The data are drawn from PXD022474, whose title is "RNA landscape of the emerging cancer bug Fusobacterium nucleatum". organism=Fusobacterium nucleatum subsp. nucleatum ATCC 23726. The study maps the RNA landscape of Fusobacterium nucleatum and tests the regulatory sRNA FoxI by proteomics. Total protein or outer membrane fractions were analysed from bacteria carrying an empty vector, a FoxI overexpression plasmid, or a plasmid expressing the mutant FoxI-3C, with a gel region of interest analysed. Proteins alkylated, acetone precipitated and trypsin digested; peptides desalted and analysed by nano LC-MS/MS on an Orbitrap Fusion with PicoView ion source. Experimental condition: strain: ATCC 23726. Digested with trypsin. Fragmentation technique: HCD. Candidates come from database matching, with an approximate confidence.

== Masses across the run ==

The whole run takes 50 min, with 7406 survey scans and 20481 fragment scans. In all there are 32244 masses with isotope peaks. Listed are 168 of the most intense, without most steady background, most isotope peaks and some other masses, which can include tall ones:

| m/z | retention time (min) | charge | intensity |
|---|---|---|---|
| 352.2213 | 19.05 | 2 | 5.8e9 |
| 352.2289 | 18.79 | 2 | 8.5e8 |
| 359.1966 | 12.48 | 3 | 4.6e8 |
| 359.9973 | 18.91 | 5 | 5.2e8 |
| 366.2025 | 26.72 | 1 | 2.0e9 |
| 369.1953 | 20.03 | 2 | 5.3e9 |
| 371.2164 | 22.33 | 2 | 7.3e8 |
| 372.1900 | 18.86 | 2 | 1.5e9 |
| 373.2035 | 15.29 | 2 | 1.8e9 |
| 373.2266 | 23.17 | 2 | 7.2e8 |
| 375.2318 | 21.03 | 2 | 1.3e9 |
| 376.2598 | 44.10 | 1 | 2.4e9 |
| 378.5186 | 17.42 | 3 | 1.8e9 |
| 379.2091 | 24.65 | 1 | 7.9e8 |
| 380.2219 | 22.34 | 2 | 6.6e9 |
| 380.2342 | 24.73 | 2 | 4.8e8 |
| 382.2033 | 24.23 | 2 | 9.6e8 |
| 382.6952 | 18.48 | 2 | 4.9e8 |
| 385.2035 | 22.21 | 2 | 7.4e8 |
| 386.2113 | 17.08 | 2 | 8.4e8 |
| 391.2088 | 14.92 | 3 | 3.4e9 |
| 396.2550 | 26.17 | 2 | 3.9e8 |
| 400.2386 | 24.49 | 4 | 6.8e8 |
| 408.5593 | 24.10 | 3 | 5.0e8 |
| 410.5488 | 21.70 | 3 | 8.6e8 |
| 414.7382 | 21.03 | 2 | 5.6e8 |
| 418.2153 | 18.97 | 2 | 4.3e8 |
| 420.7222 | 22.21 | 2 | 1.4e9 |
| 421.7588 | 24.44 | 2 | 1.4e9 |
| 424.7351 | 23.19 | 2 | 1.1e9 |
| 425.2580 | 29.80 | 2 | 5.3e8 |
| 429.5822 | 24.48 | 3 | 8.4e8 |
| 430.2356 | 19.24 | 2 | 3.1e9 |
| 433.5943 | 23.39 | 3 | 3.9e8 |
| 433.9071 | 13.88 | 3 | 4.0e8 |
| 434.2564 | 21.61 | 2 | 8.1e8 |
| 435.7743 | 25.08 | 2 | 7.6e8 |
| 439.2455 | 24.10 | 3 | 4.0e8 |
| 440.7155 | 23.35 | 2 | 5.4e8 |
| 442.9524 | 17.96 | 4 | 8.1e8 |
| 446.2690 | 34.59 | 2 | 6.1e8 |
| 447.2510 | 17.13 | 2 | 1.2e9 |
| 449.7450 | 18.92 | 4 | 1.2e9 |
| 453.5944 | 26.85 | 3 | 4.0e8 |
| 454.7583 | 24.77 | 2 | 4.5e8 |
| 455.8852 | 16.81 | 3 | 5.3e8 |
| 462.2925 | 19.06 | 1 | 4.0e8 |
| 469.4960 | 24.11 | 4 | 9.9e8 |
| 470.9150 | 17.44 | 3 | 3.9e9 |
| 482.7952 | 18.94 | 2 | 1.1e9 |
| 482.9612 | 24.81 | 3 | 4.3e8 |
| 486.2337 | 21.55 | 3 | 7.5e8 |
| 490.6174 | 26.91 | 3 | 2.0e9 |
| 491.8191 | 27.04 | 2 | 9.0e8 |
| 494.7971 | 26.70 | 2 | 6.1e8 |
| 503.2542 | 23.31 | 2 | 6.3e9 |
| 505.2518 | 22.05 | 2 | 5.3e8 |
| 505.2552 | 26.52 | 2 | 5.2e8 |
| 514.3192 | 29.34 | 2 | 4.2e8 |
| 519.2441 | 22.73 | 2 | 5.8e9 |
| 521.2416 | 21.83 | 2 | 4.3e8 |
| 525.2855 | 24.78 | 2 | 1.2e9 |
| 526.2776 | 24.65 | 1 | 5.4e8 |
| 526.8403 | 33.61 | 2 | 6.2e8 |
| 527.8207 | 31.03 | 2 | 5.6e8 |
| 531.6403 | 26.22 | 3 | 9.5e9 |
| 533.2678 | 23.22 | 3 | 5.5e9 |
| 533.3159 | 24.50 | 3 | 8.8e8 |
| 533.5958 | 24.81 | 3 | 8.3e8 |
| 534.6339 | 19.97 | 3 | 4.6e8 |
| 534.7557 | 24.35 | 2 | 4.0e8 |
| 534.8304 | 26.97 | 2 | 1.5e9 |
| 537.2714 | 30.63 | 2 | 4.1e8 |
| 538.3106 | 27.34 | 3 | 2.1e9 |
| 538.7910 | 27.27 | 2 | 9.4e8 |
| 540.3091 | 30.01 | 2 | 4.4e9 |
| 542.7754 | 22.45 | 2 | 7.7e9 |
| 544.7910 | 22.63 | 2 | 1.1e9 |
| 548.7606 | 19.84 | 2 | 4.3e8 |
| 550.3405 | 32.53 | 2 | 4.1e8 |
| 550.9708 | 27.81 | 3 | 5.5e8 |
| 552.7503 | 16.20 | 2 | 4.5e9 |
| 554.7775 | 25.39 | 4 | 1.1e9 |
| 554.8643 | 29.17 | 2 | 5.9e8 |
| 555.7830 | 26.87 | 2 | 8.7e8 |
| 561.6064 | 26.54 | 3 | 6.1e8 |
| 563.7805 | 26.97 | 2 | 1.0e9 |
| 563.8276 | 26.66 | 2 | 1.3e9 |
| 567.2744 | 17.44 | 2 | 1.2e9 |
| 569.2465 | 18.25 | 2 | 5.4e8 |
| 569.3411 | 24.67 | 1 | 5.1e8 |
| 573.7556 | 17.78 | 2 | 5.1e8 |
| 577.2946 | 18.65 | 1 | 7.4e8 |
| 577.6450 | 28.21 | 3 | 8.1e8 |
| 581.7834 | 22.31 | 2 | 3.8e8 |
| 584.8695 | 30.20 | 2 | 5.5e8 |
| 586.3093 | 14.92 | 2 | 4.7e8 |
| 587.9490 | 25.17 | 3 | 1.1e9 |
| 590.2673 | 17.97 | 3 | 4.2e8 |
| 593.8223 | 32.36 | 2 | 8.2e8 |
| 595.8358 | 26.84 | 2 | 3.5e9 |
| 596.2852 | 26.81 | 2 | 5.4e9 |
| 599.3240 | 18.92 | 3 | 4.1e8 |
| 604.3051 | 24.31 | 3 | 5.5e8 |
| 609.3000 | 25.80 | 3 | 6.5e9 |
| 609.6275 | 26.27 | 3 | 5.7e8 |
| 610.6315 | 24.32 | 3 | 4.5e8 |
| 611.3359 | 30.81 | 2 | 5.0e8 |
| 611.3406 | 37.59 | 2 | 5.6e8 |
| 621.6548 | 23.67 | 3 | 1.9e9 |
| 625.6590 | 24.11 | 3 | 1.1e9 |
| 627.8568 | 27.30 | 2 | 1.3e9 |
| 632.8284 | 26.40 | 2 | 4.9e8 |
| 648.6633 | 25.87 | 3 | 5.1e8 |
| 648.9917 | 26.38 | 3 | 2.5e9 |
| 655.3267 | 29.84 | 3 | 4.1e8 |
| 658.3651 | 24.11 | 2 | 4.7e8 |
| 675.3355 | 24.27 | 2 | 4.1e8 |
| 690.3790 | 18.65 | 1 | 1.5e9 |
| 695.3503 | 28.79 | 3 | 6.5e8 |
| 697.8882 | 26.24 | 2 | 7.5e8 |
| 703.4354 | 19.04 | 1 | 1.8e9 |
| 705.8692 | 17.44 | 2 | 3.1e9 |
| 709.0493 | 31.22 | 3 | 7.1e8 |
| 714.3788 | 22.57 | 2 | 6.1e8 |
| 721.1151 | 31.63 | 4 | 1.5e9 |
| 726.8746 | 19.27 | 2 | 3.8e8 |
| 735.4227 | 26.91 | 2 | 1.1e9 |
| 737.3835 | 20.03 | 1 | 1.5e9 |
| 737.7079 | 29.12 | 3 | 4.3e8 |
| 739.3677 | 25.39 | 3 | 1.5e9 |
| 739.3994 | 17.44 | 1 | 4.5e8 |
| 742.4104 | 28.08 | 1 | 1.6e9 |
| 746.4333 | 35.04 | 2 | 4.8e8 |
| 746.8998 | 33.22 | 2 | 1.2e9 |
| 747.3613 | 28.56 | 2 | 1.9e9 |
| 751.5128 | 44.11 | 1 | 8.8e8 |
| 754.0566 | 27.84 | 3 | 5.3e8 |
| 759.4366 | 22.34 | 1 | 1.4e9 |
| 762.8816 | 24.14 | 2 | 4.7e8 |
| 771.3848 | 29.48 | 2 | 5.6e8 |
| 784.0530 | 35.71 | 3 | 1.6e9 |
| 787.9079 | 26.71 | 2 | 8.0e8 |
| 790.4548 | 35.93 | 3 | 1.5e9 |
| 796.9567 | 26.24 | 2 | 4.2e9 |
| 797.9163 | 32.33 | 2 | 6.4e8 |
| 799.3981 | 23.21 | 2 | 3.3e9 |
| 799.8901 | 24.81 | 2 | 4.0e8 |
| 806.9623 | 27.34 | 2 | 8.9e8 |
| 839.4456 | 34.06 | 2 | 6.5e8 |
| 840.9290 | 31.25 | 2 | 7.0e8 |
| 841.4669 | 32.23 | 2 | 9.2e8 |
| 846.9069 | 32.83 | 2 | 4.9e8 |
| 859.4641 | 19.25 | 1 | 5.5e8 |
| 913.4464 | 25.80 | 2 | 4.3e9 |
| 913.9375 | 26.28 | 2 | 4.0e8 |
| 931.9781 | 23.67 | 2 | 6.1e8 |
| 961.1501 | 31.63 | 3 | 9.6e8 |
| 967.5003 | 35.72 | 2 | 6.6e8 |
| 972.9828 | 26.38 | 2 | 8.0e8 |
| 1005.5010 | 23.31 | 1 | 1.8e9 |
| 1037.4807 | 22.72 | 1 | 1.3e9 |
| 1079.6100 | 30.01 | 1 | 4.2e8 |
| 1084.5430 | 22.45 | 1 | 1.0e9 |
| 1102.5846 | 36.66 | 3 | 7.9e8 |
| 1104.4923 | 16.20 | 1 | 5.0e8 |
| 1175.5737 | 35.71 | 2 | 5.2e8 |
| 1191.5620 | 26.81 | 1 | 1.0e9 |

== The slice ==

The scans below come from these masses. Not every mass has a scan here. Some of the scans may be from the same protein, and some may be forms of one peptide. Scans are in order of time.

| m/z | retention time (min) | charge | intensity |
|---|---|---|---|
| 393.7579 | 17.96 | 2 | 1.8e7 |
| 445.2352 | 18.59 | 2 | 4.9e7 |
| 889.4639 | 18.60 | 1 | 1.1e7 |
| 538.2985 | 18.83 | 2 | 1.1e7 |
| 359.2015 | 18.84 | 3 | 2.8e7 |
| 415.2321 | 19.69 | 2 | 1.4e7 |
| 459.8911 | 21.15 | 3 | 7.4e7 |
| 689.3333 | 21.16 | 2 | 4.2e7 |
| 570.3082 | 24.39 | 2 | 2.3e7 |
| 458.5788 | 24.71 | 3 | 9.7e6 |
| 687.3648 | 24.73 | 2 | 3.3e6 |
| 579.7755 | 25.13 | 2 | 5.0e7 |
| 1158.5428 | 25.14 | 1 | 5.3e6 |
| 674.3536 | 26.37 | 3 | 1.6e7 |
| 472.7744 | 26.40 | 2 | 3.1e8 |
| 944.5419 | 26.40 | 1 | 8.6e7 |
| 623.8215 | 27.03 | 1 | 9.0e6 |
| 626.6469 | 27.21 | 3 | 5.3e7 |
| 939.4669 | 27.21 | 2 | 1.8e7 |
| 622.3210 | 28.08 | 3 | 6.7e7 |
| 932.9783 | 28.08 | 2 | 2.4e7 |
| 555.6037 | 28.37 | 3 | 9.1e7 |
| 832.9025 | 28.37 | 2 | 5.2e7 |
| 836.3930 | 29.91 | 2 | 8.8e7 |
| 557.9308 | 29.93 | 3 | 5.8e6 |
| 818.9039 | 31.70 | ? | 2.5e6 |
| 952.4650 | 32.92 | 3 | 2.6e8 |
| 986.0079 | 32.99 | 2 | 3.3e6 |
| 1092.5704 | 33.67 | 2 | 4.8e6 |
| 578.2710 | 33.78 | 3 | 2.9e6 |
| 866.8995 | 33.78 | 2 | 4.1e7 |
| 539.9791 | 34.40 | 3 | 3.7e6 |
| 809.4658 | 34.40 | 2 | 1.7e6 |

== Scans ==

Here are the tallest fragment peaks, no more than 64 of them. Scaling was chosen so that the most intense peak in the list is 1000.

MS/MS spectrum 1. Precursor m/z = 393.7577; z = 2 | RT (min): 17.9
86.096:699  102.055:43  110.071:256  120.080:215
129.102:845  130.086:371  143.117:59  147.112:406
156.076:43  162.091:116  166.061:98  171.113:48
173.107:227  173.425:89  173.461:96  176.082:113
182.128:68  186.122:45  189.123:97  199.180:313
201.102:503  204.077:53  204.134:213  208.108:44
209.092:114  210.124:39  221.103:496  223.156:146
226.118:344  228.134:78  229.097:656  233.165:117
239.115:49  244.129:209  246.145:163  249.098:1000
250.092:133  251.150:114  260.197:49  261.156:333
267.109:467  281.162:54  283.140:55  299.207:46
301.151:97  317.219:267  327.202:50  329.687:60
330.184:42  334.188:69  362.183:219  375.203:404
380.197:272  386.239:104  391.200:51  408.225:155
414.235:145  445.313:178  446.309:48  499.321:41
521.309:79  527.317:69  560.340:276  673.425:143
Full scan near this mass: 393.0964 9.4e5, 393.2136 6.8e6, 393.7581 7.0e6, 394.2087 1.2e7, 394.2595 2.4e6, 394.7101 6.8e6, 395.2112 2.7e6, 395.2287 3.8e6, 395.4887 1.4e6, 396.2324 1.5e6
Explained peaks:
- 147.112: y1
- 260.197: y2
- 317.219: y3
- 445.313: y4
- 560.340: y5
- 673.425: y6
- 527.317: b5
- 129.102: y1-H2O
- 130.086: y1-NH3
- 299.207: y3-H2O
- 199.180: a2
- 499.321: a5
- 301.151: DKG internal
- 414.235: IDKG internal
- 86.096: imm(L/I)
Proposed peptide: LIDKGIK
ID confidence: 80%
Runners-up: ILDKGLK (confidence 15%)
Source protein: N-acetyl sugar amidotransferase (HMPREF0397_1941, D5RFF6)

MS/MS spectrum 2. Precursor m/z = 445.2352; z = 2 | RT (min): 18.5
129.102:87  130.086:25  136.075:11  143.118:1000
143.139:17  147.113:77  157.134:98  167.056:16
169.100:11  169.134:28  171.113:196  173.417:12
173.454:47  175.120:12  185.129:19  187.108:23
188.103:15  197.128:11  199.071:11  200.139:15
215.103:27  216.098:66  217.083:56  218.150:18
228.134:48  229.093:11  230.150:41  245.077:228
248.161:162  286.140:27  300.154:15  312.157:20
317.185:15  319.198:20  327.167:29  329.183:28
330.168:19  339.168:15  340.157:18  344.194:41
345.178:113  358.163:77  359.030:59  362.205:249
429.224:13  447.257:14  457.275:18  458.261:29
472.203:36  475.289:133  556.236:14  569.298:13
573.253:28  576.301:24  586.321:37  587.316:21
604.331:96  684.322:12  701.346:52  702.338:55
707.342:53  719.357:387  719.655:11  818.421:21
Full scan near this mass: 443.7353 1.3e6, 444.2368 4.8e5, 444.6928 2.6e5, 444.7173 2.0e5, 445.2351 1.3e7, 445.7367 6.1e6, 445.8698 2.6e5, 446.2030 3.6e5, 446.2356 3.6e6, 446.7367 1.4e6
Explained peaks:
- 147.113: y1
- 248.161: y2
- 362.205: y3
- 475.289: y4
- 604.331: y5
- 719.357: y6
- 818.421: y7
- 171.113: b2
- 286.140: b3
- 129.102: y1-H2O
- 130.086: y1-NH3
- 230.150: y2-H2O
- 344.194: y3-H2O
- 345.178: y3-NH3
- 457.275: y4-H2O
- 458.261: y4-NH3
- 586.321: y5-H2O
- 701.346: y6-H2O
- 702.338: y6-NH3
- 143.118: a2
- 187.108: VD-CO internal
- 188.103: NT-CO internal
- 200.139: IN-CO internal
- 215.103: VD internal
- 216.098: NT internal
- 217.083: DE-CO internal
- 228.134: IN internal
- 245.077: DE internal
- 329.183: INT internal
- 358.163: DEI internal
- 472.203: DEIN internal
Proposed peptide: AVDEINTK
ID confidence: 99%
Runners-up: none
Source protein: YARHG domain-containing protein (HMPREF0397_1238, D5RDF3)

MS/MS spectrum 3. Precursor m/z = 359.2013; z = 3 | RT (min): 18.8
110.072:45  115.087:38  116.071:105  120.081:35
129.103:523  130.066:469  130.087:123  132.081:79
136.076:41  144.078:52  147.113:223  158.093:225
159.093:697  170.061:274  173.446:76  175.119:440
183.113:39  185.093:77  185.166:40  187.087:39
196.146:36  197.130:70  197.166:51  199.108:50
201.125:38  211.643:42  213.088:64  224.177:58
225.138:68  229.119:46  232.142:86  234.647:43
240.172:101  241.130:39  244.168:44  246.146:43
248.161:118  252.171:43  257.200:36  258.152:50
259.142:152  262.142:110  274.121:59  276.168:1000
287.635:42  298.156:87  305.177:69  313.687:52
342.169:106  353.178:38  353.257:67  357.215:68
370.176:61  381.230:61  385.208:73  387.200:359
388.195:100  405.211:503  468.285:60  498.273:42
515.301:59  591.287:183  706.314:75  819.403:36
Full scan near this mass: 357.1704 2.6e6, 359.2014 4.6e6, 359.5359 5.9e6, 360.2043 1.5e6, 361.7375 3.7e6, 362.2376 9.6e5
Explained peaks:
- 175.119: y1
- 276.168: y2
- 405.211: y3
- 591.287: y4
- 706.314: y5
- 819.403: y6
- 257.200: b2
- 129.103: b2++
- 158.093: y1-NH3
- 259.142: y2-NH3
- 387.200: y3-H2O
- 287.635: y4-NH3++
- 240.172: b2-NH3
- 353.257: b3-NH3
- 468.285: b4-NH3
- 234.647: b4-NH3++
- 201.125: ID-CO internal
- 229.119: ID internal
- 357.215: KID internal
- 159.093: imm(W)
Proposed peptide: KKIDWETR
ID confidence: 99%
Runners-up: none
Source protein: N-acetyl sugar amidotransferase (HMPREF0397_1941, D5RFF6)

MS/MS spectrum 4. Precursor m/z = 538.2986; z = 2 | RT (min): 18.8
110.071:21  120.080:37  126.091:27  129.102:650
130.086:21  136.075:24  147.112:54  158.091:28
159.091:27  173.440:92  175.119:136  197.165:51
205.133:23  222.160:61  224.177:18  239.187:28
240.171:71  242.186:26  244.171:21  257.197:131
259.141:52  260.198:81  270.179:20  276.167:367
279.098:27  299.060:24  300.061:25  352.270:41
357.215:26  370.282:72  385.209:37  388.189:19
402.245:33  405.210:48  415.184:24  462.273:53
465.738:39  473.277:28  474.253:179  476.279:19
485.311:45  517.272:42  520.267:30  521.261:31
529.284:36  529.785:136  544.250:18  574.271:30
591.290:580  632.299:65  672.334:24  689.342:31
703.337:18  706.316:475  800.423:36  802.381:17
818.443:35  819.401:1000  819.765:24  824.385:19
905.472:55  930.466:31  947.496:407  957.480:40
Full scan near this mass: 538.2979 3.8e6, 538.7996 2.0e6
Same neutral mass as scan 3, in a different charge state and at about the same time. Recurring here: scan 3's b2, y1, y2, y3, y4, y5 and y6.
Explained peaks:
- 175.119: y1
- 276.167: y2
- 405.210: y3
- 591.290: y4
- 706.316: y5
- 819.401: y6
- 947.496: y7
- 474.253: y7++
- 257.197: b2
- 370.282: b3
- 485.311: b4
- 158.091: y1-NH3
- 259.141: y2-NH3
- 802.381: y6-NH3
- 930.466: y7-NH3
- 465.738: y7-NH3++
- 239.187: b2-H2O
- 240.171: b2-NH3
- 352.270: b3-H2O
- 529.785: prec-NH3++
- 242.186: KI internal
- 357.215: KID internal
- 159.091: imm(W)
Proposed peptide: KKIDWETR
ID confidence: 99%
Runners-up: none
Source protein: N-acetyl sugar amidotransferase (HMPREF0397_1941, D5RFF6)

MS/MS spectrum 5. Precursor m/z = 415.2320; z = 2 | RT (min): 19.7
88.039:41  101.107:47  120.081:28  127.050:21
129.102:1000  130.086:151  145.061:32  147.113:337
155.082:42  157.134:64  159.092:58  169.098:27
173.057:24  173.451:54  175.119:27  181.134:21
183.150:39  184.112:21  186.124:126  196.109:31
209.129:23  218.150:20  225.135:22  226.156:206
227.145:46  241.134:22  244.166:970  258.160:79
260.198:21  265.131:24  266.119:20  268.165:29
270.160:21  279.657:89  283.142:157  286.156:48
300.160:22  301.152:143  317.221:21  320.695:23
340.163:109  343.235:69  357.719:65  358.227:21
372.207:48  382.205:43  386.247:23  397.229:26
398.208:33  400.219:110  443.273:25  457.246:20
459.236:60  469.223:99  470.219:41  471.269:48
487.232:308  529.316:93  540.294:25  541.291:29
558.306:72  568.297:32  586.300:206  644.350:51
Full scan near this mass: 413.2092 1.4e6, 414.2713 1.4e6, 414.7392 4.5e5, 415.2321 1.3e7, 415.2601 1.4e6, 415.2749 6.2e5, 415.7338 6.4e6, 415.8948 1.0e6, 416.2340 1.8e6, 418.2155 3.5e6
Explained peaks:
- 147.113: y1
- 244.166: y2
- 343.235: y3
- 529.316: y4
- 357.719: y6++
- 173.057: b2
- 301.152: b3
- 487.232: b4
- 586.300: b5
- 129.102: y1-H2O
- 130.086: y1-NH3
- 226.156: y2-H2O
- 320.695: y5-NH3++
- 283.142: b3-H2O
- 469.223: b4-H2O
- 88.039: a1
- 145.061: a2
- 459.236: a4
- 558.306: a5
- 186.124: GK internal
- 258.160: WV-CO internal
- 286.156: WV internal
- 372.207: GKW internal
- 101.107: imm(K)
- 159.092: imm(W)
Proposed peptide: DGKWVPK
ID confidence: 99%
Runners-up: none
Source protein: N-acetyl sugar amidotransferase (HMPREF0397_1941, D5RFF6)

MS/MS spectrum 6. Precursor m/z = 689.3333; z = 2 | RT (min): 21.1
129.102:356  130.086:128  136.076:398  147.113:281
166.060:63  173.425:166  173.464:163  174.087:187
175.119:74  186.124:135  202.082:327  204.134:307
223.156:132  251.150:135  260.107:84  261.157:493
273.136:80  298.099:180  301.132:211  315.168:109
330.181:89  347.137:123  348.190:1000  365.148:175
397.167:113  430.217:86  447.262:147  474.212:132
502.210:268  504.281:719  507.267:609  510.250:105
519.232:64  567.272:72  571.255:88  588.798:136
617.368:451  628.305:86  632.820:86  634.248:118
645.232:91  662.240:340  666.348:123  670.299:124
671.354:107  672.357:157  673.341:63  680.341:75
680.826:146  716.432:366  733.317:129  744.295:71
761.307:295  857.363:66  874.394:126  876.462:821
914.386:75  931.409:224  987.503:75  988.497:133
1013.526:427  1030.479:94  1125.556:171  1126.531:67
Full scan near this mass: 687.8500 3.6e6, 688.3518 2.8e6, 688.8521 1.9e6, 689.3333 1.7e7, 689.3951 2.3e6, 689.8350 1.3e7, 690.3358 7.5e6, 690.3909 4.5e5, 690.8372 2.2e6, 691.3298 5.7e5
Explained peaks:
- 147.113: y1
- 204.134: y2
- 261.157: y3
- 348.190: y4
- 447.262: y5
- 504.281: y6
- 617.368: y7
- 716.432: y8
- 876.462: y9
- 1013.526: y10
- 507.267: y10++
- 588.798: y11++
- 202.082: b2
- 365.148: b3
- 502.210: b4
- 662.240: b5
- 761.307: b6
- 874.394: b7
- 931.409: b8
- 1030.479: b9
- 129.102: y1-H2O
- 130.086: y1-NH3
- 186.124: y2-H2O
- 330.181: y4-H2O
- 430.217: y9-NH3++
- 347.137: b3-H2O
- 857.363: b7-NH3
- 914.386: b8-NH3
- 174.087: a2
- 474.212: a4
- 634.248: a5
- 733.317: a6
- 680.341: prec-H2O++
- 680.826: prec-NH3++
- 260.107: C(+57.02)V internal
- 273.136: YH-CO internal
- 298.099: HC(+57.02) internal
- 301.132: YH internal
- 397.167: HC(+57.02)V internal
- 510.250: HC(+57.02)VI internal
- 136.076: imm(Y)
Proposed peptide: NSYHC(+57.02)VIGVSGGK
ID confidence: 99%
Runners-up: none
Source protein: N-acetyl sugar amidotransferase (HMPREF0397_1941, D5RFF6)

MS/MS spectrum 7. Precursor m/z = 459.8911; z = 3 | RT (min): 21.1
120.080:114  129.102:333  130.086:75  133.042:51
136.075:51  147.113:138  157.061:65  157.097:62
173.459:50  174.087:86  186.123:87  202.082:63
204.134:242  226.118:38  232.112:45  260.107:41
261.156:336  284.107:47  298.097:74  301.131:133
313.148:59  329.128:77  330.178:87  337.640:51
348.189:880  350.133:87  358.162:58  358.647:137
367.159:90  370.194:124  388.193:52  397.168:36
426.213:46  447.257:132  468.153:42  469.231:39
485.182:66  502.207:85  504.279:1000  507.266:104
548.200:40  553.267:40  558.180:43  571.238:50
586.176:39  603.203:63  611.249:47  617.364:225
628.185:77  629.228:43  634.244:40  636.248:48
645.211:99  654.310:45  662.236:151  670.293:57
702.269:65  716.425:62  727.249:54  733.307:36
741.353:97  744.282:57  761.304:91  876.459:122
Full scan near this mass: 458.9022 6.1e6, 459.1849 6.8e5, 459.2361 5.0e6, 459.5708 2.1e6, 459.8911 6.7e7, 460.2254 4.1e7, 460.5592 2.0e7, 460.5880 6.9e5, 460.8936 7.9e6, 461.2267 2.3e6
Same neutral mass as scan 6, at another charge and at about the same time. The peaks in common include that scan's y3, y4, y5, y6, y7, y8, y9 and y10++.
Explained peaks:
- 147.113: y1
- 204.134: y2
- 261.156: y3
- 348.189: y4
- 447.257: y5
- 504.279: y6
- 617.364: y7
- 716.425: y8
- 876.459: y9
- 507.266: y10++
- 202.082: b2
- 502.207: b4
- 662.236: b5
- 761.304: b6
- 129.102: y1-H2O
- 130.086: y1-NH3
- 186.123: y2-H2O
- 330.178: y4-H2O
- 485.182: b4-NH3
- 645.211: b5-NH3
- 744.282: b6-NH3
- 174.087: a2
- 634.244: a5
- 733.307: a6
- 157.097: GV internal
- 232.112: C(+57.02)V-CO internal
- 260.107: C(+57.02)V internal
- 298.097: HC(+57.02) internal
- 301.131: YH internal
- 397.168: HC(+57.02)V internal
- 133.042: imm(C(cam))
- 136.075: imm(Y)
Proposed peptide: NSYHC(+57.02)VIGVSGGK
ID confidence: 99%
Runners-up: none
Source protein: N-acetyl sugar amidotransferase (HMPREF0397_1941, D5RFF6)

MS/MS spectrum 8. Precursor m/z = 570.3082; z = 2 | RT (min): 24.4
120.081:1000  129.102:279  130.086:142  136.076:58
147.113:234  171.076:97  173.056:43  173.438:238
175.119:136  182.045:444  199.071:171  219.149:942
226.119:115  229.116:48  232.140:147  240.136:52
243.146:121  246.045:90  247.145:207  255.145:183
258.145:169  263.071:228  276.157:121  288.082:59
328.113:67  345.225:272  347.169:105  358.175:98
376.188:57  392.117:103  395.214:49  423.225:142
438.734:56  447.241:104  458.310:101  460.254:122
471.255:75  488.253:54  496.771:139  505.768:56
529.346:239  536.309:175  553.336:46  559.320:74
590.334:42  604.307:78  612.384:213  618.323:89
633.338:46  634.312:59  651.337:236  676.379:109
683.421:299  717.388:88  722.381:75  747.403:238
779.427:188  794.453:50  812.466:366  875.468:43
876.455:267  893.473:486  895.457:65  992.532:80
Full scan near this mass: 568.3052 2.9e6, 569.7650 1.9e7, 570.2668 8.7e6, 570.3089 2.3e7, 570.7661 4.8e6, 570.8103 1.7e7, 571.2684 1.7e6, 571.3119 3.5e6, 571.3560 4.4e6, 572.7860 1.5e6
Explained peaks:
- 147.113: y1
- 276.157: y2
- 423.225: y3
- 536.309: y4
- 651.337: y5
- 779.427: y6
- 893.473: y7
- 447.241: y7++
- 992.532: y8
- 496.771: y8++
- 247.145: b2
- 604.307: b5
- 717.388: b6
- 129.102: y1-H2O
- 130.086: y1-NH3
- 258.145: y2-H2O
- 634.312: y5-NH3
- 875.468: y7-H2O
- 876.455: y7-NH3
- 438.734: y7-NH3++
- 488.253: b8-H2O++
- 219.149: a2
- 229.116: DL internal
- 243.146: NK internal
- 358.175: NKD internal
- 376.188: DLF internal
- 471.255: NKDL internal
- 120.081: imm(F)
Proposed peptide: FVNKDLFEK
ID confidence: 99%
Runners-up: none
Source protein: N-acetyl sugar amidotransferase (HMPREF0397_1941, D5RFF6)

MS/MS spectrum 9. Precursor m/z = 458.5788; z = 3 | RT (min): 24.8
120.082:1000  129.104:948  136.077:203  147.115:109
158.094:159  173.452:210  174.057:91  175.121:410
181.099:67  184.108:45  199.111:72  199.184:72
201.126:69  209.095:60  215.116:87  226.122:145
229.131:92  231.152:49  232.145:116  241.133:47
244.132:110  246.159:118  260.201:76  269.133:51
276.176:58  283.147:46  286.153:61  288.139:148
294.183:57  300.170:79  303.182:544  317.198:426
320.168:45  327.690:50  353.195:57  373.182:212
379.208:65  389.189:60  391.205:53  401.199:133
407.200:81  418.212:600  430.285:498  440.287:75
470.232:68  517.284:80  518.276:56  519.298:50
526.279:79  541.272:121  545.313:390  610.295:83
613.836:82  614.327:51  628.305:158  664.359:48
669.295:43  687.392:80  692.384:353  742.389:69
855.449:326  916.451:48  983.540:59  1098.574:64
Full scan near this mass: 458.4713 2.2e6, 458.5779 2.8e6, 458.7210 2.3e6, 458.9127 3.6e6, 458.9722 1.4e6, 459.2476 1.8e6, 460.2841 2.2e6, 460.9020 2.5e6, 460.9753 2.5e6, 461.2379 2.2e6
Explained peaks:
- 175.121: y1
- 246.159: y2
- 317.198: y3
- 430.285: y4
- 545.313: y5
- 692.384: y6
- 855.449: y7
- 983.540: y8
- 1098.574: y9
- 613.836: y10++
- 276.176: b2
- 391.205: b3
- 519.298: b4
- 158.094: y1-NH3
- 229.131: y2-NH3
- 300.170: y3-NH3
- 541.272: y9-NH3++
- 664.359: b5-H2O
- 244.132: KD internal
- 407.200: DKY internal
- 120.082: imm(F)
- 136.077: imm(Y)
Proposed peptide: FKDKYFDIAAR
ID confidence: 99%
Runners-up: none
Source protein: YARHG domain-containing protein (HMPREF0397_1238, D5RDF3)

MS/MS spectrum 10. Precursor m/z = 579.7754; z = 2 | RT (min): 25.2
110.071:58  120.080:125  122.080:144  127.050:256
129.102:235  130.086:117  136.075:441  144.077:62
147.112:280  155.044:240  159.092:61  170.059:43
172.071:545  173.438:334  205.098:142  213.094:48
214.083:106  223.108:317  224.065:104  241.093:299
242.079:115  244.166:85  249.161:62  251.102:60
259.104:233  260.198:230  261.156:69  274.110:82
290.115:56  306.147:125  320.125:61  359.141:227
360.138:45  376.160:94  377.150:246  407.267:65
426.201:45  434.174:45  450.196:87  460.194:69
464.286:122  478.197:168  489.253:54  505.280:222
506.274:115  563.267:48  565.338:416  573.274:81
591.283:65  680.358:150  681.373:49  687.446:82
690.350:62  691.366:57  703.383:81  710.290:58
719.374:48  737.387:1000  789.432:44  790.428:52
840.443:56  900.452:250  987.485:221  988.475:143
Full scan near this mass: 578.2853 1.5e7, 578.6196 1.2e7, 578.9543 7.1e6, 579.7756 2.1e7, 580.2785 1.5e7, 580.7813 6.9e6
Explained peaks:
- 147.112: y1
- 260.198: y2
- 407.267: y3
- 464.286: y4
- 565.338: y5
- 680.358: y6
- 737.387: y7
- 900.452: y8
- 987.485: y9
- 172.071: b2
- 259.104: b3
- 129.102: y1-H2O
- 130.086: y1-NH3
- 719.374: y7-H2O
- 155.044: b2-NH3
- 241.093: b3-H2O
- 242.079: b3-NH3
- 144.077: a2
- 205.098: GF internal
- 223.108: SY-CO internal
- 251.102: SY internal
- 306.147: TGF internal
- 120.080: imm(F)
- 136.075: imm(Y)
Proposed peptide: GNSYGDTGFIK
ID confidence: 99%
Runners-up: none
Source protein: YARHG domain-containing protein (HMPREF0397_1238, D5RDF3)

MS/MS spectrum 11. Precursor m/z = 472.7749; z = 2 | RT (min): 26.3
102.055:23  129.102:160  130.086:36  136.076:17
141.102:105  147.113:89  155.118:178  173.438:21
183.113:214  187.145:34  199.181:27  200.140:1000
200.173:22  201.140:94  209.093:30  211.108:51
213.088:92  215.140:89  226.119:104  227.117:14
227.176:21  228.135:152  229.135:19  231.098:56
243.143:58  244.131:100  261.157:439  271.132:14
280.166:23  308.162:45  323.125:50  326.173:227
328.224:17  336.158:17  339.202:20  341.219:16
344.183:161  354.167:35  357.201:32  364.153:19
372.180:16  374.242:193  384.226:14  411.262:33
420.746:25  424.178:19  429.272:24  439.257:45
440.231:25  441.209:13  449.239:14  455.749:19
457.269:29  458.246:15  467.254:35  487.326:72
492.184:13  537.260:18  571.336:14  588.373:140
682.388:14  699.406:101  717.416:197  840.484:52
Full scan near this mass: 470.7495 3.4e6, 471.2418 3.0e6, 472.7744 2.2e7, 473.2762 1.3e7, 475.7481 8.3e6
Explained peaks:
- 147.113: y1
- 261.157: y2
- 374.242: y3
- 487.326: y4
- 588.373: y5
- 717.416: y6
- 228.135: b2
- 129.102: y1-H2O
- 130.086: y1-NH3
- 244.131: y2-NH3
- 699.406: y6-H2O
- 211.108: b2-NH3
- 200.140: a2
- 187.145: TL-CO internal
- 199.181: LI-CO internal
- 213.088: ET-H2O internal
- 215.140: TL internal
- 227.176: LI internal
- 231.098: ET internal
- 326.173: IET-H2O internal
- 328.224: TLI internal
- 341.219: LIN internal
- 344.183: IET internal
- 457.269: IETL internal
- 102.055: imm(E)
Proposed peptide: NIETLINK
ID confidence: 98%
Runners-up: none
Source protein: N-acetyl sugar amidotransferase (HMPREF0397_1941, D5RFF6)

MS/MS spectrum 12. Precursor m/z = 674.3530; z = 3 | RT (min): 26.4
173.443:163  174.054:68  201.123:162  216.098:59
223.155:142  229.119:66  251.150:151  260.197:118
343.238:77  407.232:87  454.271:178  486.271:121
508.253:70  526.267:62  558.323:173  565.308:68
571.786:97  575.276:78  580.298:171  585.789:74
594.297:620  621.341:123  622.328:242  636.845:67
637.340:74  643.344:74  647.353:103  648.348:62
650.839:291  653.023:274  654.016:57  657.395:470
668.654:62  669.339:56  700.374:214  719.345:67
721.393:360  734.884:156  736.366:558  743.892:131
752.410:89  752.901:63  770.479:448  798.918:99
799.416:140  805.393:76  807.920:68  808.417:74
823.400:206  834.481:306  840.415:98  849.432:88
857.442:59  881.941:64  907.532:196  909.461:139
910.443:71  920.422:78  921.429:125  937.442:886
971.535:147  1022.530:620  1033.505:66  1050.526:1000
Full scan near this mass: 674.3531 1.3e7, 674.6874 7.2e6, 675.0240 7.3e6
Explained peaks:
- 260.197: y2
- 407.232: y3
- 622.328: y5
- 721.393: y6
- 834.481: y7
- 971.535: y8
- 486.271: y8++
- 643.344: y11++
- 508.253: b4
- 621.341: b5
- 736.366: b6
- 823.400: b7
- 937.442: b8
- 1050.526: b9
- 594.297: b10++
- 650.839: b11++
- 700.374: b12++
- 743.892: b13++
- 807.920: b14++
- 343.238: y3-CH4SO
- 657.395: y6-CH4SO
- 770.479: y7-CH4SO
- 454.271: y8-CH4SO++
- 719.345: b6-NH3
- 805.393: b7-H2O
- 920.422: b8-NH3
- 1033.505: b9-NH3
- 585.789: b10-NH3++
- 734.884: b13-H2O++
- 798.918: b14-H2O++
- 799.416: b14-NH3++
- 1022.530: a9
- 653.023: prec-CH4SO+++
- 201.123: SL internal
- 216.098: SQ internal
- 223.155: LH-CO internal
- 229.119: LD internal
- 251.150: LH internal
- 808.417: b14++ 13C
Proposed peptide: RYTSLDSNLHIVSQM(+15.99)LK
ID confidence: 99%
Runners-up: none
Source protein: N-acetyl sugar amidotransferase (HMPREF0397_1941, D5RFF6)

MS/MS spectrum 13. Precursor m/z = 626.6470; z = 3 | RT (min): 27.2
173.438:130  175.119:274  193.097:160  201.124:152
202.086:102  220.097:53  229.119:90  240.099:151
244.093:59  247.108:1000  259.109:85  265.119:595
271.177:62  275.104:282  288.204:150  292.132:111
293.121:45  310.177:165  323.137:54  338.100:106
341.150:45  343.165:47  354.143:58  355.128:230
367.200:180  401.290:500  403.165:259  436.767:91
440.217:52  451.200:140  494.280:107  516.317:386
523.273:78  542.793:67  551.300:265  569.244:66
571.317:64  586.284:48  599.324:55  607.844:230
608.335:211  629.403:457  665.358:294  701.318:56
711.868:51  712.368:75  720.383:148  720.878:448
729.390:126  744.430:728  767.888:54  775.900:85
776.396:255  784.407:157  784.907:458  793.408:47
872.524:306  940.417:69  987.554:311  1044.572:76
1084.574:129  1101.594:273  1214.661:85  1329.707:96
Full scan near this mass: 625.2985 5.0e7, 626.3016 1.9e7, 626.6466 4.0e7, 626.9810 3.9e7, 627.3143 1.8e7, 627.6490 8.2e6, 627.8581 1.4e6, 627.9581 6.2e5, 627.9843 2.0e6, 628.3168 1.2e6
Explained peaks:
- 175.119: y1
- 288.204: y2
- 401.290: y3
- 516.317: y4
- 629.403: y5
- 744.430: y6
- 872.524: y7
- 436.767: y7++
- 987.554: y8
- 494.280: y8++
- 1101.594: y9
- 551.300: y9++
- 607.844: y10++
- 1329.707: y11
- 665.358: y11++
- 729.390: y12++
- 271.177: y2-NH3
- 1084.574: y9-NH3
- 542.793: y9-NH3++
- 599.324: y10-NH3++
- 720.383: y12-H2O++
- 720.878: y12-NH3++
- 784.407: y13-H2O++
- 784.907: y13-NH3++
- 275.104: b2-H2O
- 403.165: b3-H2O
- 265.119: a2
- 201.124: DL-CO internal
- 229.119: DL internal
- 244.093: QD internal
- 292.132: YQ internal
- 343.165: DLN internal
Proposed peptide: EYQQDLNDKDLDIIR
ID confidence: 99%
Runners-up: none
Source protein: YARHG domain-containing protein (HMPREF0397_1238, D5RDF3)

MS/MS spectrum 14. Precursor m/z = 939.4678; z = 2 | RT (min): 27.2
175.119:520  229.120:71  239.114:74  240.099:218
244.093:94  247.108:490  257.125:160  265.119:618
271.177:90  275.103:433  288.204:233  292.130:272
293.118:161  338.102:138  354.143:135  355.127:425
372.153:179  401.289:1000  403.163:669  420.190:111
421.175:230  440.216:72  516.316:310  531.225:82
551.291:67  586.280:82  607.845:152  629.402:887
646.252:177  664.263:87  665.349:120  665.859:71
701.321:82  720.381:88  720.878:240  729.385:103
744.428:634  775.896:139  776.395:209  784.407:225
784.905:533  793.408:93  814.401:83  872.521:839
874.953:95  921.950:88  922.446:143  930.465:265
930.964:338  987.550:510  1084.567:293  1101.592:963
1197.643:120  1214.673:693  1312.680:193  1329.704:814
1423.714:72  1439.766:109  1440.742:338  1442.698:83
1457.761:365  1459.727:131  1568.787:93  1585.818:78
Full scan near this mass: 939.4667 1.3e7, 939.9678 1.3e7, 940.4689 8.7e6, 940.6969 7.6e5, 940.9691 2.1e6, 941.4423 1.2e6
The same neutral mass as scan 13, at another charge and at about the same time. The peaks in common include scan 13's y7, y8, y9, y9++, y10++, y11, y11++ and y12++.
Explained peaks:
- 175.119: y1
- 288.204: y2
- 401.289: y3
- 516.316: y4
- 629.402: y5
- 744.428: y6
- 872.521: y7
- 987.550: y8
- 1101.592: y9
- 551.291: y9++
- 1214.673: y10
- 607.845: y10++
- 1329.704: y11
- 665.349: y11++
- 1457.761: y12
- 729.385: y12++
- 1585.818: y13
- 793.408: y13++
- 874.953: y14++
- 293.118: b2
- 421.175: b3
- 664.263: b5
- 271.177: y2-NH3
- 1084.567: y9-NH3
- 1197.643: y10-NH3
- 1312.680: y11-NH3
- 1439.766: y12-H2O
- 1440.742: y12-NH3
- 720.381: y12-H2O++
- 720.878: y12-NH3++
- 1568.787: y13-NH3
- 784.407: y13-H2O++
- 784.905: y13-NH3++
- 275.103: b2-H2O
- 403.163: b3-H2O
- 531.225: b4-H2O
- 646.252: b5-H2O
- 265.119: a2
- 930.465: prec-H2O++
- 930.964: prec-NH3++
- 229.120: DL internal
- 244.093: QD internal
- 257.125: QQ internal
- 292.130: YQ internal
- 372.153: QQD internal
- 420.190: YQQ internal
Proposed peptide: EYQQDLNDKDLDIIR
ID confidence: 99%
Runners-up: none
Source protein: YARHG domain-containing protein (HMPREF0397_1238, D5RDF3)

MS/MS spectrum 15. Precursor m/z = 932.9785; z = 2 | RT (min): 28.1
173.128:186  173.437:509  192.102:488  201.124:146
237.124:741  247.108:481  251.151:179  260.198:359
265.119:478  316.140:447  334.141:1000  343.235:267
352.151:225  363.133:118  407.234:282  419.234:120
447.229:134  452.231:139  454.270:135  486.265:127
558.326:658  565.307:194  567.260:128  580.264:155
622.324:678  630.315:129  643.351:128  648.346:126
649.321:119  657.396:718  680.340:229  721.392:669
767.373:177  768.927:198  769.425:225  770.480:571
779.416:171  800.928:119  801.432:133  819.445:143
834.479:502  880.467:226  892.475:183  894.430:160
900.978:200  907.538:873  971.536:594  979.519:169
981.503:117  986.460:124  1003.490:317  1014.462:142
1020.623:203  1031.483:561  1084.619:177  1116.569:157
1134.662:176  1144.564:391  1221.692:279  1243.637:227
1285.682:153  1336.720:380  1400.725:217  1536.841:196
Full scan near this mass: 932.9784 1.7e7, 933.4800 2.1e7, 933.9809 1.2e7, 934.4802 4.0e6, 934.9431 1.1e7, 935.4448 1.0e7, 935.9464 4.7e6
Against scan 12, the neutral mass is about 156.09 Da lighter. The peaks in common include that scan's y2, y3, y5, y6, y7, y8 and y11++. Shifted by that mass: that scan's b4 to 352.151 (b3 here), b6 to 580.264 (b5 here), b9 to 894.430 (b8 here).
Explained peaks:
- 260.198: y2
- 407.234: y3
- 622.324: y5
- 721.392: y6
- 834.479: y7
- 971.536: y8
- 1084.619: y9
- 1285.682: y11
- 643.351: y11++
- 1400.725: y12
- 800.928: y14++
- 265.119: b2
- 352.151: b3
- 580.264: b5
- 894.430: b8
- 1031.483: b9
- 1144.564: b10
- 1243.637: b11
- 343.235: y3-CH4SO
- 558.326: y5-CH4SO
- 657.396: y6-CH4SO
- 770.480: y7-CH4SO
- 907.538: y8-CH4SO
- 1020.623: y9-CH4SO
- 1134.662: y10-CH4SO
- 1221.692: y11-CH4SO
- 1336.720: y12-CH4SO
- 1536.841: y14-CH4SO
- 768.927: y14-CH4SO++
- 247.108: b2-H2O
- 334.141: b3-H2O
- 447.229: b4-H2O
- 1014.462: b9-NH3
- 237.124: a2
- 1003.490: a9
- 1116.569: a10
- 900.978: prec-CH4SO++
- 173.128: SL-CO internal
- 201.124: SL internal
- 251.151: LH internal
- 363.133: SQM(+15.99) internal
- 769.425: y14-CH4SO++ 13C
- 801.432: y14++ 13C
Proposed peptide: YTSLDSNLHIVSQM(+15.99)LK
ID confidence: 99%
Runners-up: none
Source protein: N-acetyl sugar amidotransferase (HMPREF0397_1941, D5RFF6)

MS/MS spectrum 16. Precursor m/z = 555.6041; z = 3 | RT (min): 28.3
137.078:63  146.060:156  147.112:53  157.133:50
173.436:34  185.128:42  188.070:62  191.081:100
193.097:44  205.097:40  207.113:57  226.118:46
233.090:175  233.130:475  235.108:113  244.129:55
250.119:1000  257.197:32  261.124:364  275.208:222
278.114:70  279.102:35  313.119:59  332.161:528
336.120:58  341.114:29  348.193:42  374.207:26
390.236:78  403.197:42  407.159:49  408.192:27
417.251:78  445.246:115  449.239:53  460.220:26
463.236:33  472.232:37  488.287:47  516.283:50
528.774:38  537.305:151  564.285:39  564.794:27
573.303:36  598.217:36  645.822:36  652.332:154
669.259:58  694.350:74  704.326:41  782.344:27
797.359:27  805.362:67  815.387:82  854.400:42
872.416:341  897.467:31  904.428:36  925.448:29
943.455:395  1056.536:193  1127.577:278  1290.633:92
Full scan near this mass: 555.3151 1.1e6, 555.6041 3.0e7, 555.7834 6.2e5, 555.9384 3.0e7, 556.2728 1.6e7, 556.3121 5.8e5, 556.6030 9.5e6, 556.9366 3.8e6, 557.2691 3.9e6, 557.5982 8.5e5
Explained peaks:
- 147.112: y1
- 275.208: y2
- 390.236: y3
- 537.305: y4
- 652.332: y5
- 815.387: y6
- 872.416: y7
- 943.455: y8
- 472.232: y8++
- 1056.536: y9
- 528.774: y9++
- 1127.577: y10
- 564.285: y10++
- 1290.633: y11
- 645.822: y11++
- 694.350: y12++
- 463.236: y12+++
- 278.114: b2
- 257.197: y2-H2O
- 854.400: y7-H2O
- 925.448: y8-H2O
- 250.119: a2
- 157.133: AL-CO internal
- 185.128: AL internal
- 207.113: YA-CO internal
- 233.130: YP-CO internal
- 235.108: YA internal
- 244.129: DK internal
- 261.124: YP internal
- 332.161: PYA internal
- 336.120: GYD internal
- 348.193: YAL internal
- 407.159: AGYD internal
- 445.246: PYAL internal
- 516.283: PYALA internal
- 573.303: PYALAG internal
Proposed peptide: NYPYALAGYDFDKK
ID confidence: 99%
Runners-up: none
Source protein: YARHG domain-containing protein (HMPREF0397_1238, D5RDF3)

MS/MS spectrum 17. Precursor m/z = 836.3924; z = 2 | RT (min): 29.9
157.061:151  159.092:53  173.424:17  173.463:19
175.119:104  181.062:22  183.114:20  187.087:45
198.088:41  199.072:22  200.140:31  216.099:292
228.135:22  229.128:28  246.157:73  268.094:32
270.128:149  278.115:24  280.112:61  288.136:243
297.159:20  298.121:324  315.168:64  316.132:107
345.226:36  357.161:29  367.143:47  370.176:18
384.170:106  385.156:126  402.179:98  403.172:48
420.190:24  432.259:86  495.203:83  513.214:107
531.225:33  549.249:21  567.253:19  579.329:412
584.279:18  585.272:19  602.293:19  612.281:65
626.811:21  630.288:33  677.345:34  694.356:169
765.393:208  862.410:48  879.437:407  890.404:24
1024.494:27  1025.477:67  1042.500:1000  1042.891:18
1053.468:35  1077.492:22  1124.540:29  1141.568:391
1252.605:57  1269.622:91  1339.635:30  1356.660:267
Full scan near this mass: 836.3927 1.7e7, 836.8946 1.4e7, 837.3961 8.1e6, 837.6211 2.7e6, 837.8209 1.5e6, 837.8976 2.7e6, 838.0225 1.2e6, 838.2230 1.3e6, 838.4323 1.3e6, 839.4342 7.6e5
Explained peaks:
- 175.119: y1
- 246.157: y2
- 345.226: y3
- 432.259: y4
- 579.329: y5
- 694.356: y6
- 765.393: y7
- 879.437: y8
- 1042.500: y9
- 1141.568: y10
- 1269.622: y11
- 1356.660: y12
- 316.132: b2
- 531.225: b4
- 630.288: b5
- 229.128: y2-NH3
- 862.410: y8-NH3
- 1024.494: y9-H2O
- 1025.477: y9-NH3
- 1124.540: y10-NH3
- 1252.605: y11-NH3
- 1339.635: y12-NH3
- 298.121: b2-H2O
- 385.156: b3-H2O
- 513.214: b4-H2O
- 612.281: b5-H2O
- 288.136: a2
- 602.293: a5
- 198.088: SQ-H2O internal
- 200.140: QV-CO internal
- 216.099: SQ internal
- 228.135: QV internal
- 278.115: YN internal
- 297.159: SQV-H2O internal
- 315.168: SQV internal
- 384.170: WSQ-H2O internal
- 402.179: WSQ internal
- 159.092: imm(W)
Proposed peptide: EWSQVYNADFSVAR
ID confidence: 99%
Runners-up: none
Source protein: N-acetyl sugar amidotransferase (HMPREF0397_1941, D5RFF6)

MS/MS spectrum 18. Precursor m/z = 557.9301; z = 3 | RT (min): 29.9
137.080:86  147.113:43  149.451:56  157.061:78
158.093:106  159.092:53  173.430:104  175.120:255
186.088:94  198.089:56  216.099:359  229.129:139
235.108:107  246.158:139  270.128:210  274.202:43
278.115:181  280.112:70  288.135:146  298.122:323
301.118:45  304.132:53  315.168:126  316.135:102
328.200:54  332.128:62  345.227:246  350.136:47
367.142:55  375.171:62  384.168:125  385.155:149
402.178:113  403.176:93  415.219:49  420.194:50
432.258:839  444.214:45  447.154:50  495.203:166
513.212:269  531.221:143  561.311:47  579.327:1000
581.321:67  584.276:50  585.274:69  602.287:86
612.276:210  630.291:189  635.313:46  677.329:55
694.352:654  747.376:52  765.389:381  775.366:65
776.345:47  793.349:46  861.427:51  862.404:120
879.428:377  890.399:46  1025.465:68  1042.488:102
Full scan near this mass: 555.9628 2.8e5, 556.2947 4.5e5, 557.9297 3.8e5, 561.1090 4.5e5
Same neutral mass as scan 17, at another charge and at about the same time. Shared peaks include that scan's y2, y3, y4, y5, y6, y7, y8 and y9.
Explained peaks:
- 175.120: y1
- 246.158: y2
- 345.227: y3
- 432.258: y4
- 579.327: y5
- 694.352: y6
- 765.389: y7
- 879.428: y8
- 1042.488: y9
- 635.313: y11++
- 316.135: b2
- 531.221: b4
- 630.291: b5
- 793.349: b6
- 158.093: y1-NH3
- 229.129: y2-NH3
- 328.200: y3-NH3
- 561.311: y5-H2O
- 677.329: y6-NH3
- 747.376: y7-H2O
- 861.427: y8-H2O
- 862.404: y8-NH3
- 1025.465: y9-NH3
- 298.122: b2-H2O
- 385.155: b3-H2O
- 513.212: b4-H2O
- 612.276: b5-H2O
- 288.135: a2
- 375.171: a3
- 186.088: NA internal
- 198.089: SQ-H2O internal
- 216.099: SQ internal
- 235.108: FS internal
- 278.115: YN internal
- 301.118: NAD internal
- 315.168: SQV internal
- 332.128: DFS-H2O internal
- 350.136: DFS internal
- 384.168: WSQ-H2O internal
- 402.178: WSQ internal
- 159.092: imm(W)
Proposed peptide: EWSQVYNADFSVAR
ID confidence: 99%
Runners-up: none
Source protein: N-acetyl sugar amidotransferase (HMPREF0397_1941, D5RFF6)

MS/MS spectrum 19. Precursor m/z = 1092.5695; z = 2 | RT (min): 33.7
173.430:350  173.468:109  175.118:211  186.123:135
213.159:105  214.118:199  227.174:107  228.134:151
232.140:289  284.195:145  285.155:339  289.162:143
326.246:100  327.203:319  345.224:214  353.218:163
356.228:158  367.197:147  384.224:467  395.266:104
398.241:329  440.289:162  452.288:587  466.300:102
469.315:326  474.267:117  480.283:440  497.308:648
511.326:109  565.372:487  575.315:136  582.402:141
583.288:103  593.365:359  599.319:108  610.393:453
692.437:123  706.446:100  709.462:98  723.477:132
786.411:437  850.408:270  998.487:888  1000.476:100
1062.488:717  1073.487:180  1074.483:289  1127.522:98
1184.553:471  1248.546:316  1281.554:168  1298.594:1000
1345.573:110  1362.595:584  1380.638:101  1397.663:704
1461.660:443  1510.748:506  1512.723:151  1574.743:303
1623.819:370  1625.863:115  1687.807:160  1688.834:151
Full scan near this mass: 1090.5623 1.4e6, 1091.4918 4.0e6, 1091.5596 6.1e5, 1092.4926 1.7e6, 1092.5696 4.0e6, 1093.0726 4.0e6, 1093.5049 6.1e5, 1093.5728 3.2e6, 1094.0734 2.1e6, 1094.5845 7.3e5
Explained peaks:
- 175.118: y1
- 232.140: y2
- 345.224: y3
- 474.267: y4
- 575.315: y5
- 850.408: y7
- 1062.488: y9
- 1248.546: y11
- 1362.595: y12
- 1461.660: y13
- 1574.743: y14
- 284.195: b3
- 398.241: b4
- 497.308: b5
- 610.393: b6
- 723.477: b7
- 786.411: y7-CH4SO
- 998.487: y9-CH4SO
- 1184.553: y11-CH4SO
- 1298.594: y12-CH4SO
- 1345.573: y12-NH3
- 1397.663: y13-CH4SO
- 1510.748: y14-CH4SO
- 480.283: b5-NH3
- 593.365: b6-NH3
- 706.446: b7-NH3
- 469.315: a5
- 285.155: GLN internal
- 326.246: VLL internal
- 327.203: LNV internal
- 384.224: GLNV internal
- 440.289: LNVL internal
Proposed peptide: LGLNVLLVNGEPDQM(+15.99)TEIGR
ID confidence: 99%
Runners-up: none
Source protein: N-acetyl sugar amidotransferase (HMPREF0397_1941, D5RFF6)

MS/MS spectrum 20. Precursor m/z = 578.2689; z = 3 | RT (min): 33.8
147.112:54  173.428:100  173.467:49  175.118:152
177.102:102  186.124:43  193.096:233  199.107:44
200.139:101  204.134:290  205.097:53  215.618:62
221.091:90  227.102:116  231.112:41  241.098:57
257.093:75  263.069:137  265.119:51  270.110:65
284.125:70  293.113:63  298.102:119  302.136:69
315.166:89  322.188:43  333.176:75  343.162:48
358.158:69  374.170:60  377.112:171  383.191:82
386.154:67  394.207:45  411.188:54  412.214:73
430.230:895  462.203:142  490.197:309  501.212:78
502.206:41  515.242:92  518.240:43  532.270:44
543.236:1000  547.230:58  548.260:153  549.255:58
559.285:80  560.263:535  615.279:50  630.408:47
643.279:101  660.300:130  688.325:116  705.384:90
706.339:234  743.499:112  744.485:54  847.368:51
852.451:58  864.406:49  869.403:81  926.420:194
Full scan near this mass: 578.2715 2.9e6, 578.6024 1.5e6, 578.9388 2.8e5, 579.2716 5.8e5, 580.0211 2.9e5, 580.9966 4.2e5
Explained peaks:
- 147.112: y1
- 204.134: y2
- 333.176: y3
- 430.230: y4
- 215.618: y4++
- 706.339: y6
- 869.403: y7
- 926.420: y8
- 263.069: b2
- 377.112: b3
- 490.197: b4
- 660.300: b6
- 186.124: y2-H2O
- 315.166: y3-H2O
- 412.214: y4-H2O
- 559.285: y5-H2O
- 688.325: y6-H2O
- 643.279: b6-NH3
- 847.368: b8-NH3
- 462.203: a4
- 177.102: GF-CO internal
- 193.096: GY-CO internal
- 199.107: PE-CO internal
- 205.097: GF internal
- 221.091: GY internal
- 227.102: PE internal
- 265.119: YE-CO internal
- 284.125: PEG internal
- 293.113: YE internal
- 343.162: DNI internal
- 374.170: EFP internal
Proposed peptide: M(+15.99)DNILGFGYEFPEGK
ID confidence: 99%
Runners-up: none
Source protein: YARHG domain-containing protein (HMPREF0397_1238, D5RDF3)

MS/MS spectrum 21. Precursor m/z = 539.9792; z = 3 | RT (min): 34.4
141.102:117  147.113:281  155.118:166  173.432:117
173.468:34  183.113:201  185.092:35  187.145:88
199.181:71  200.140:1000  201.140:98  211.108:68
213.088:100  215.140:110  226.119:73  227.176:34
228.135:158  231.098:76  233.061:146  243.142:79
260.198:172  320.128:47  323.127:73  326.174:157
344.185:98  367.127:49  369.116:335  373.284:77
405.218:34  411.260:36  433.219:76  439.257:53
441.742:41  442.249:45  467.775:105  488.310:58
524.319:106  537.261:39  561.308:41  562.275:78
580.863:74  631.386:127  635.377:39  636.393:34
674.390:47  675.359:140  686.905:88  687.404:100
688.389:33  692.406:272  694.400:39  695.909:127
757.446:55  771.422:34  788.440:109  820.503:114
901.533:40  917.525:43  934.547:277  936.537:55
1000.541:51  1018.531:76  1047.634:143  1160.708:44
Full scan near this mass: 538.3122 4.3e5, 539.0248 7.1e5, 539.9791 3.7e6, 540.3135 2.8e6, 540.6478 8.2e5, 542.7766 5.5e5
Compared with scan 11, this peptide measures about 673.38 Da heavier. Shared peaks include that scan's b2 and y1. Shifted by that mass: that scan's y2 to 934.547 (y8 here), y3 to 1047.634 (y9 here), y4 to 1160.708 (y10 here).
Explained peaks:
- 147.113: y1
- 260.198: y2
- 373.284: y3
- 187.145: y3++
- 488.310: y4
- 635.377: y5
- 692.406: y6
- 820.503: y7
- 934.547: y8
- 467.775: y8++
- 1047.634: y9
- 524.319: y9++
- 1160.708: y10
- 580.863: y10++
- 631.386: y11++
- 695.909: y12++
- 228.135: b2
- 674.390: y6-H2O
- 917.525: y8-NH3
- 686.905: y12-H2O++
- 687.404: y12-NH3++
- 211.108: b2-NH3
- 200.140: a2
- 199.181: LI-CO internal
- 213.088: ET-H2O internal
- 215.140: TL internal
- 227.176: LI internal
- 231.098: ET internal
- 320.128: GFD internal
- 326.174: IET-H2O internal
- 344.185: IET internal
Proposed peptide: NIETLINKGFDIIK
ID confidence: 99%
Runners-up: none
Source protein: N-acetyl sugar amidotransferase (HMPREF0397_1941, D5RFF6)

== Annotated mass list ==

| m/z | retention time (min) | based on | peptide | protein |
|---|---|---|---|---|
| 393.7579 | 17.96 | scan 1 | LIDKGIK (I or L uncertain) | N-acetyl sugar amidotransferase (D5RFF6) |
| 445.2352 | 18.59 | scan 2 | AVDEINTK | YARHG domain-containing protein (D5RDF3) |
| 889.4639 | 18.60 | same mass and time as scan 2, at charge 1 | AVDEINTK | YARHG domain-containing protein (D5RDF3) |
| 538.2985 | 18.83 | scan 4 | KKIDWETR | N-acetyl sugar amidotransferase (D5RFF6) |
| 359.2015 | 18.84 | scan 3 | KKIDWETR | N-acetyl sugar amidotransferase (D5RFF6) |
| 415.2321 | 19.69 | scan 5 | DGKWVPK | N-acetyl sugar amidotransferase (D5RFF6) |
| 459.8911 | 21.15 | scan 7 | NSYHC(+57.02)VIGVSGGK | N-acetyl sugar amidotransferase (D5RFF6) |
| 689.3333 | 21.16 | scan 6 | NSYHC(+57.02)VIGVSGGK | N-acetyl sugar amidotransferase (D5RFF6) |
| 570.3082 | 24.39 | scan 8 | FVNKDLFEK | N-acetyl sugar amidotransferase (D5RFF6) |
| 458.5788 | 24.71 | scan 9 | FKDKYFDIAAR | YARHG domain-containing protein (D5RDF3) |
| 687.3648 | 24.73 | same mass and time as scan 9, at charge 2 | FKDKYFDIAAR | YARHG domain-containing protein (D5RDF3) |
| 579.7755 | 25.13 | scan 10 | GNSYGDTGFIK | YARHG domain-containing protein (D5RDF3) |
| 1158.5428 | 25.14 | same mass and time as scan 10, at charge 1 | GNSYGDTGFIK | YARHG domain-containing protein (D5RDF3) |
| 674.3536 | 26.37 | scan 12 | RYTSLDSNLHIVSQM(+15.99)LK | N-acetyl sugar amidotransferase (D5RFF6) |
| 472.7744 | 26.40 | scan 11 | NIETLINK | N-acetyl sugar amidotransferase (D5RFF6) |
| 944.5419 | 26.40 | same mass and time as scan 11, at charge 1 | NIETLINK | N-acetyl sugar amidotransferase (D5RFF6) |
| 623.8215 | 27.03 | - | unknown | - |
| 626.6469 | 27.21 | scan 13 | EYQQDLNDKDLDIIR | YARHG domain-containing protein (D5RDF3) |
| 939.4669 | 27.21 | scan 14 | EYQQDLNDKDLDIIR | YARHG domain-containing protein (D5RDF3) |
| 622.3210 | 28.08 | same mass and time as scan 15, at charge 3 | YTSLDSNLHIVSQM(+15.99)LK | N-acetyl sugar amidotransferase (D5RFF6) |
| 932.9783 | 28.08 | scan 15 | YTSLDSNLHIVSQM(+15.99)LK | N-acetyl sugar amidotransferase (D5RFF6) |
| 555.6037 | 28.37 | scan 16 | NYPYALAGYDFDKK | YARHG domain-containing protein (D5RDF3) |
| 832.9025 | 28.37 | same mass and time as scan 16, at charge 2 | NYPYALAGYDFDKK | YARHG domain-containing protein (D5RDF3) |
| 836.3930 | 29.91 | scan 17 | EWSQVYNADFSVAR | N-acetyl sugar amidotransferase (D5RFF6) |
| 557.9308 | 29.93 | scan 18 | EWSQVYNADFSVAR | N-acetyl sugar amidotransferase (D5RFF6) |
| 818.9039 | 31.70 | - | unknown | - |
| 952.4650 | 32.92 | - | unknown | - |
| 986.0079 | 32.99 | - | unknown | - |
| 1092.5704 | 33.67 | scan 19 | LGLNVLLVNGEPDQM(+15.99)TEIGR | N-acetyl sugar amidotransferase (D5RFF6) |
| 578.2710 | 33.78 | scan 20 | M(+15.99)DNILGFGYEFPEGK | YARHG domain-containing protein (D5RDF3) |
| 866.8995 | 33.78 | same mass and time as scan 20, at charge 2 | M(+15.99)DNILGFGYEFPEGK | YARHG domain-containing protein (D5RDF3) |
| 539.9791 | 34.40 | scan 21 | NIETLINKGFDIIK | N-acetyl sugar amidotransferase (D5RFF6) |
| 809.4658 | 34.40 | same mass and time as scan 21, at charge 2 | NIETLINKGFDIIK | N-acetyl sugar amidotransferase (D5RFF6) |

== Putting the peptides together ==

- Scans 1, 3, 4, 5, 6, 7, 8, 11, 12, 15, 17, 18, 19 and 21: 11 peptides of N-acetyl sugar amidotransferase (HMPREF0397_1941, D5RFF6). These scans cover residues 34-41, 58-70, 83-102, 104-117, 224-230, 240-253, 271-287, 351-359 and 361-367 of its 374 residues.
- Scans 2, 9, 10, 13, 14, 16 and 20: 6 peptides of YARHG domain-containing protein (HMPREF0397_1238, D5RDF3). These scans cover residues 284-298, 304-354 and 385-392 of its 395 residues.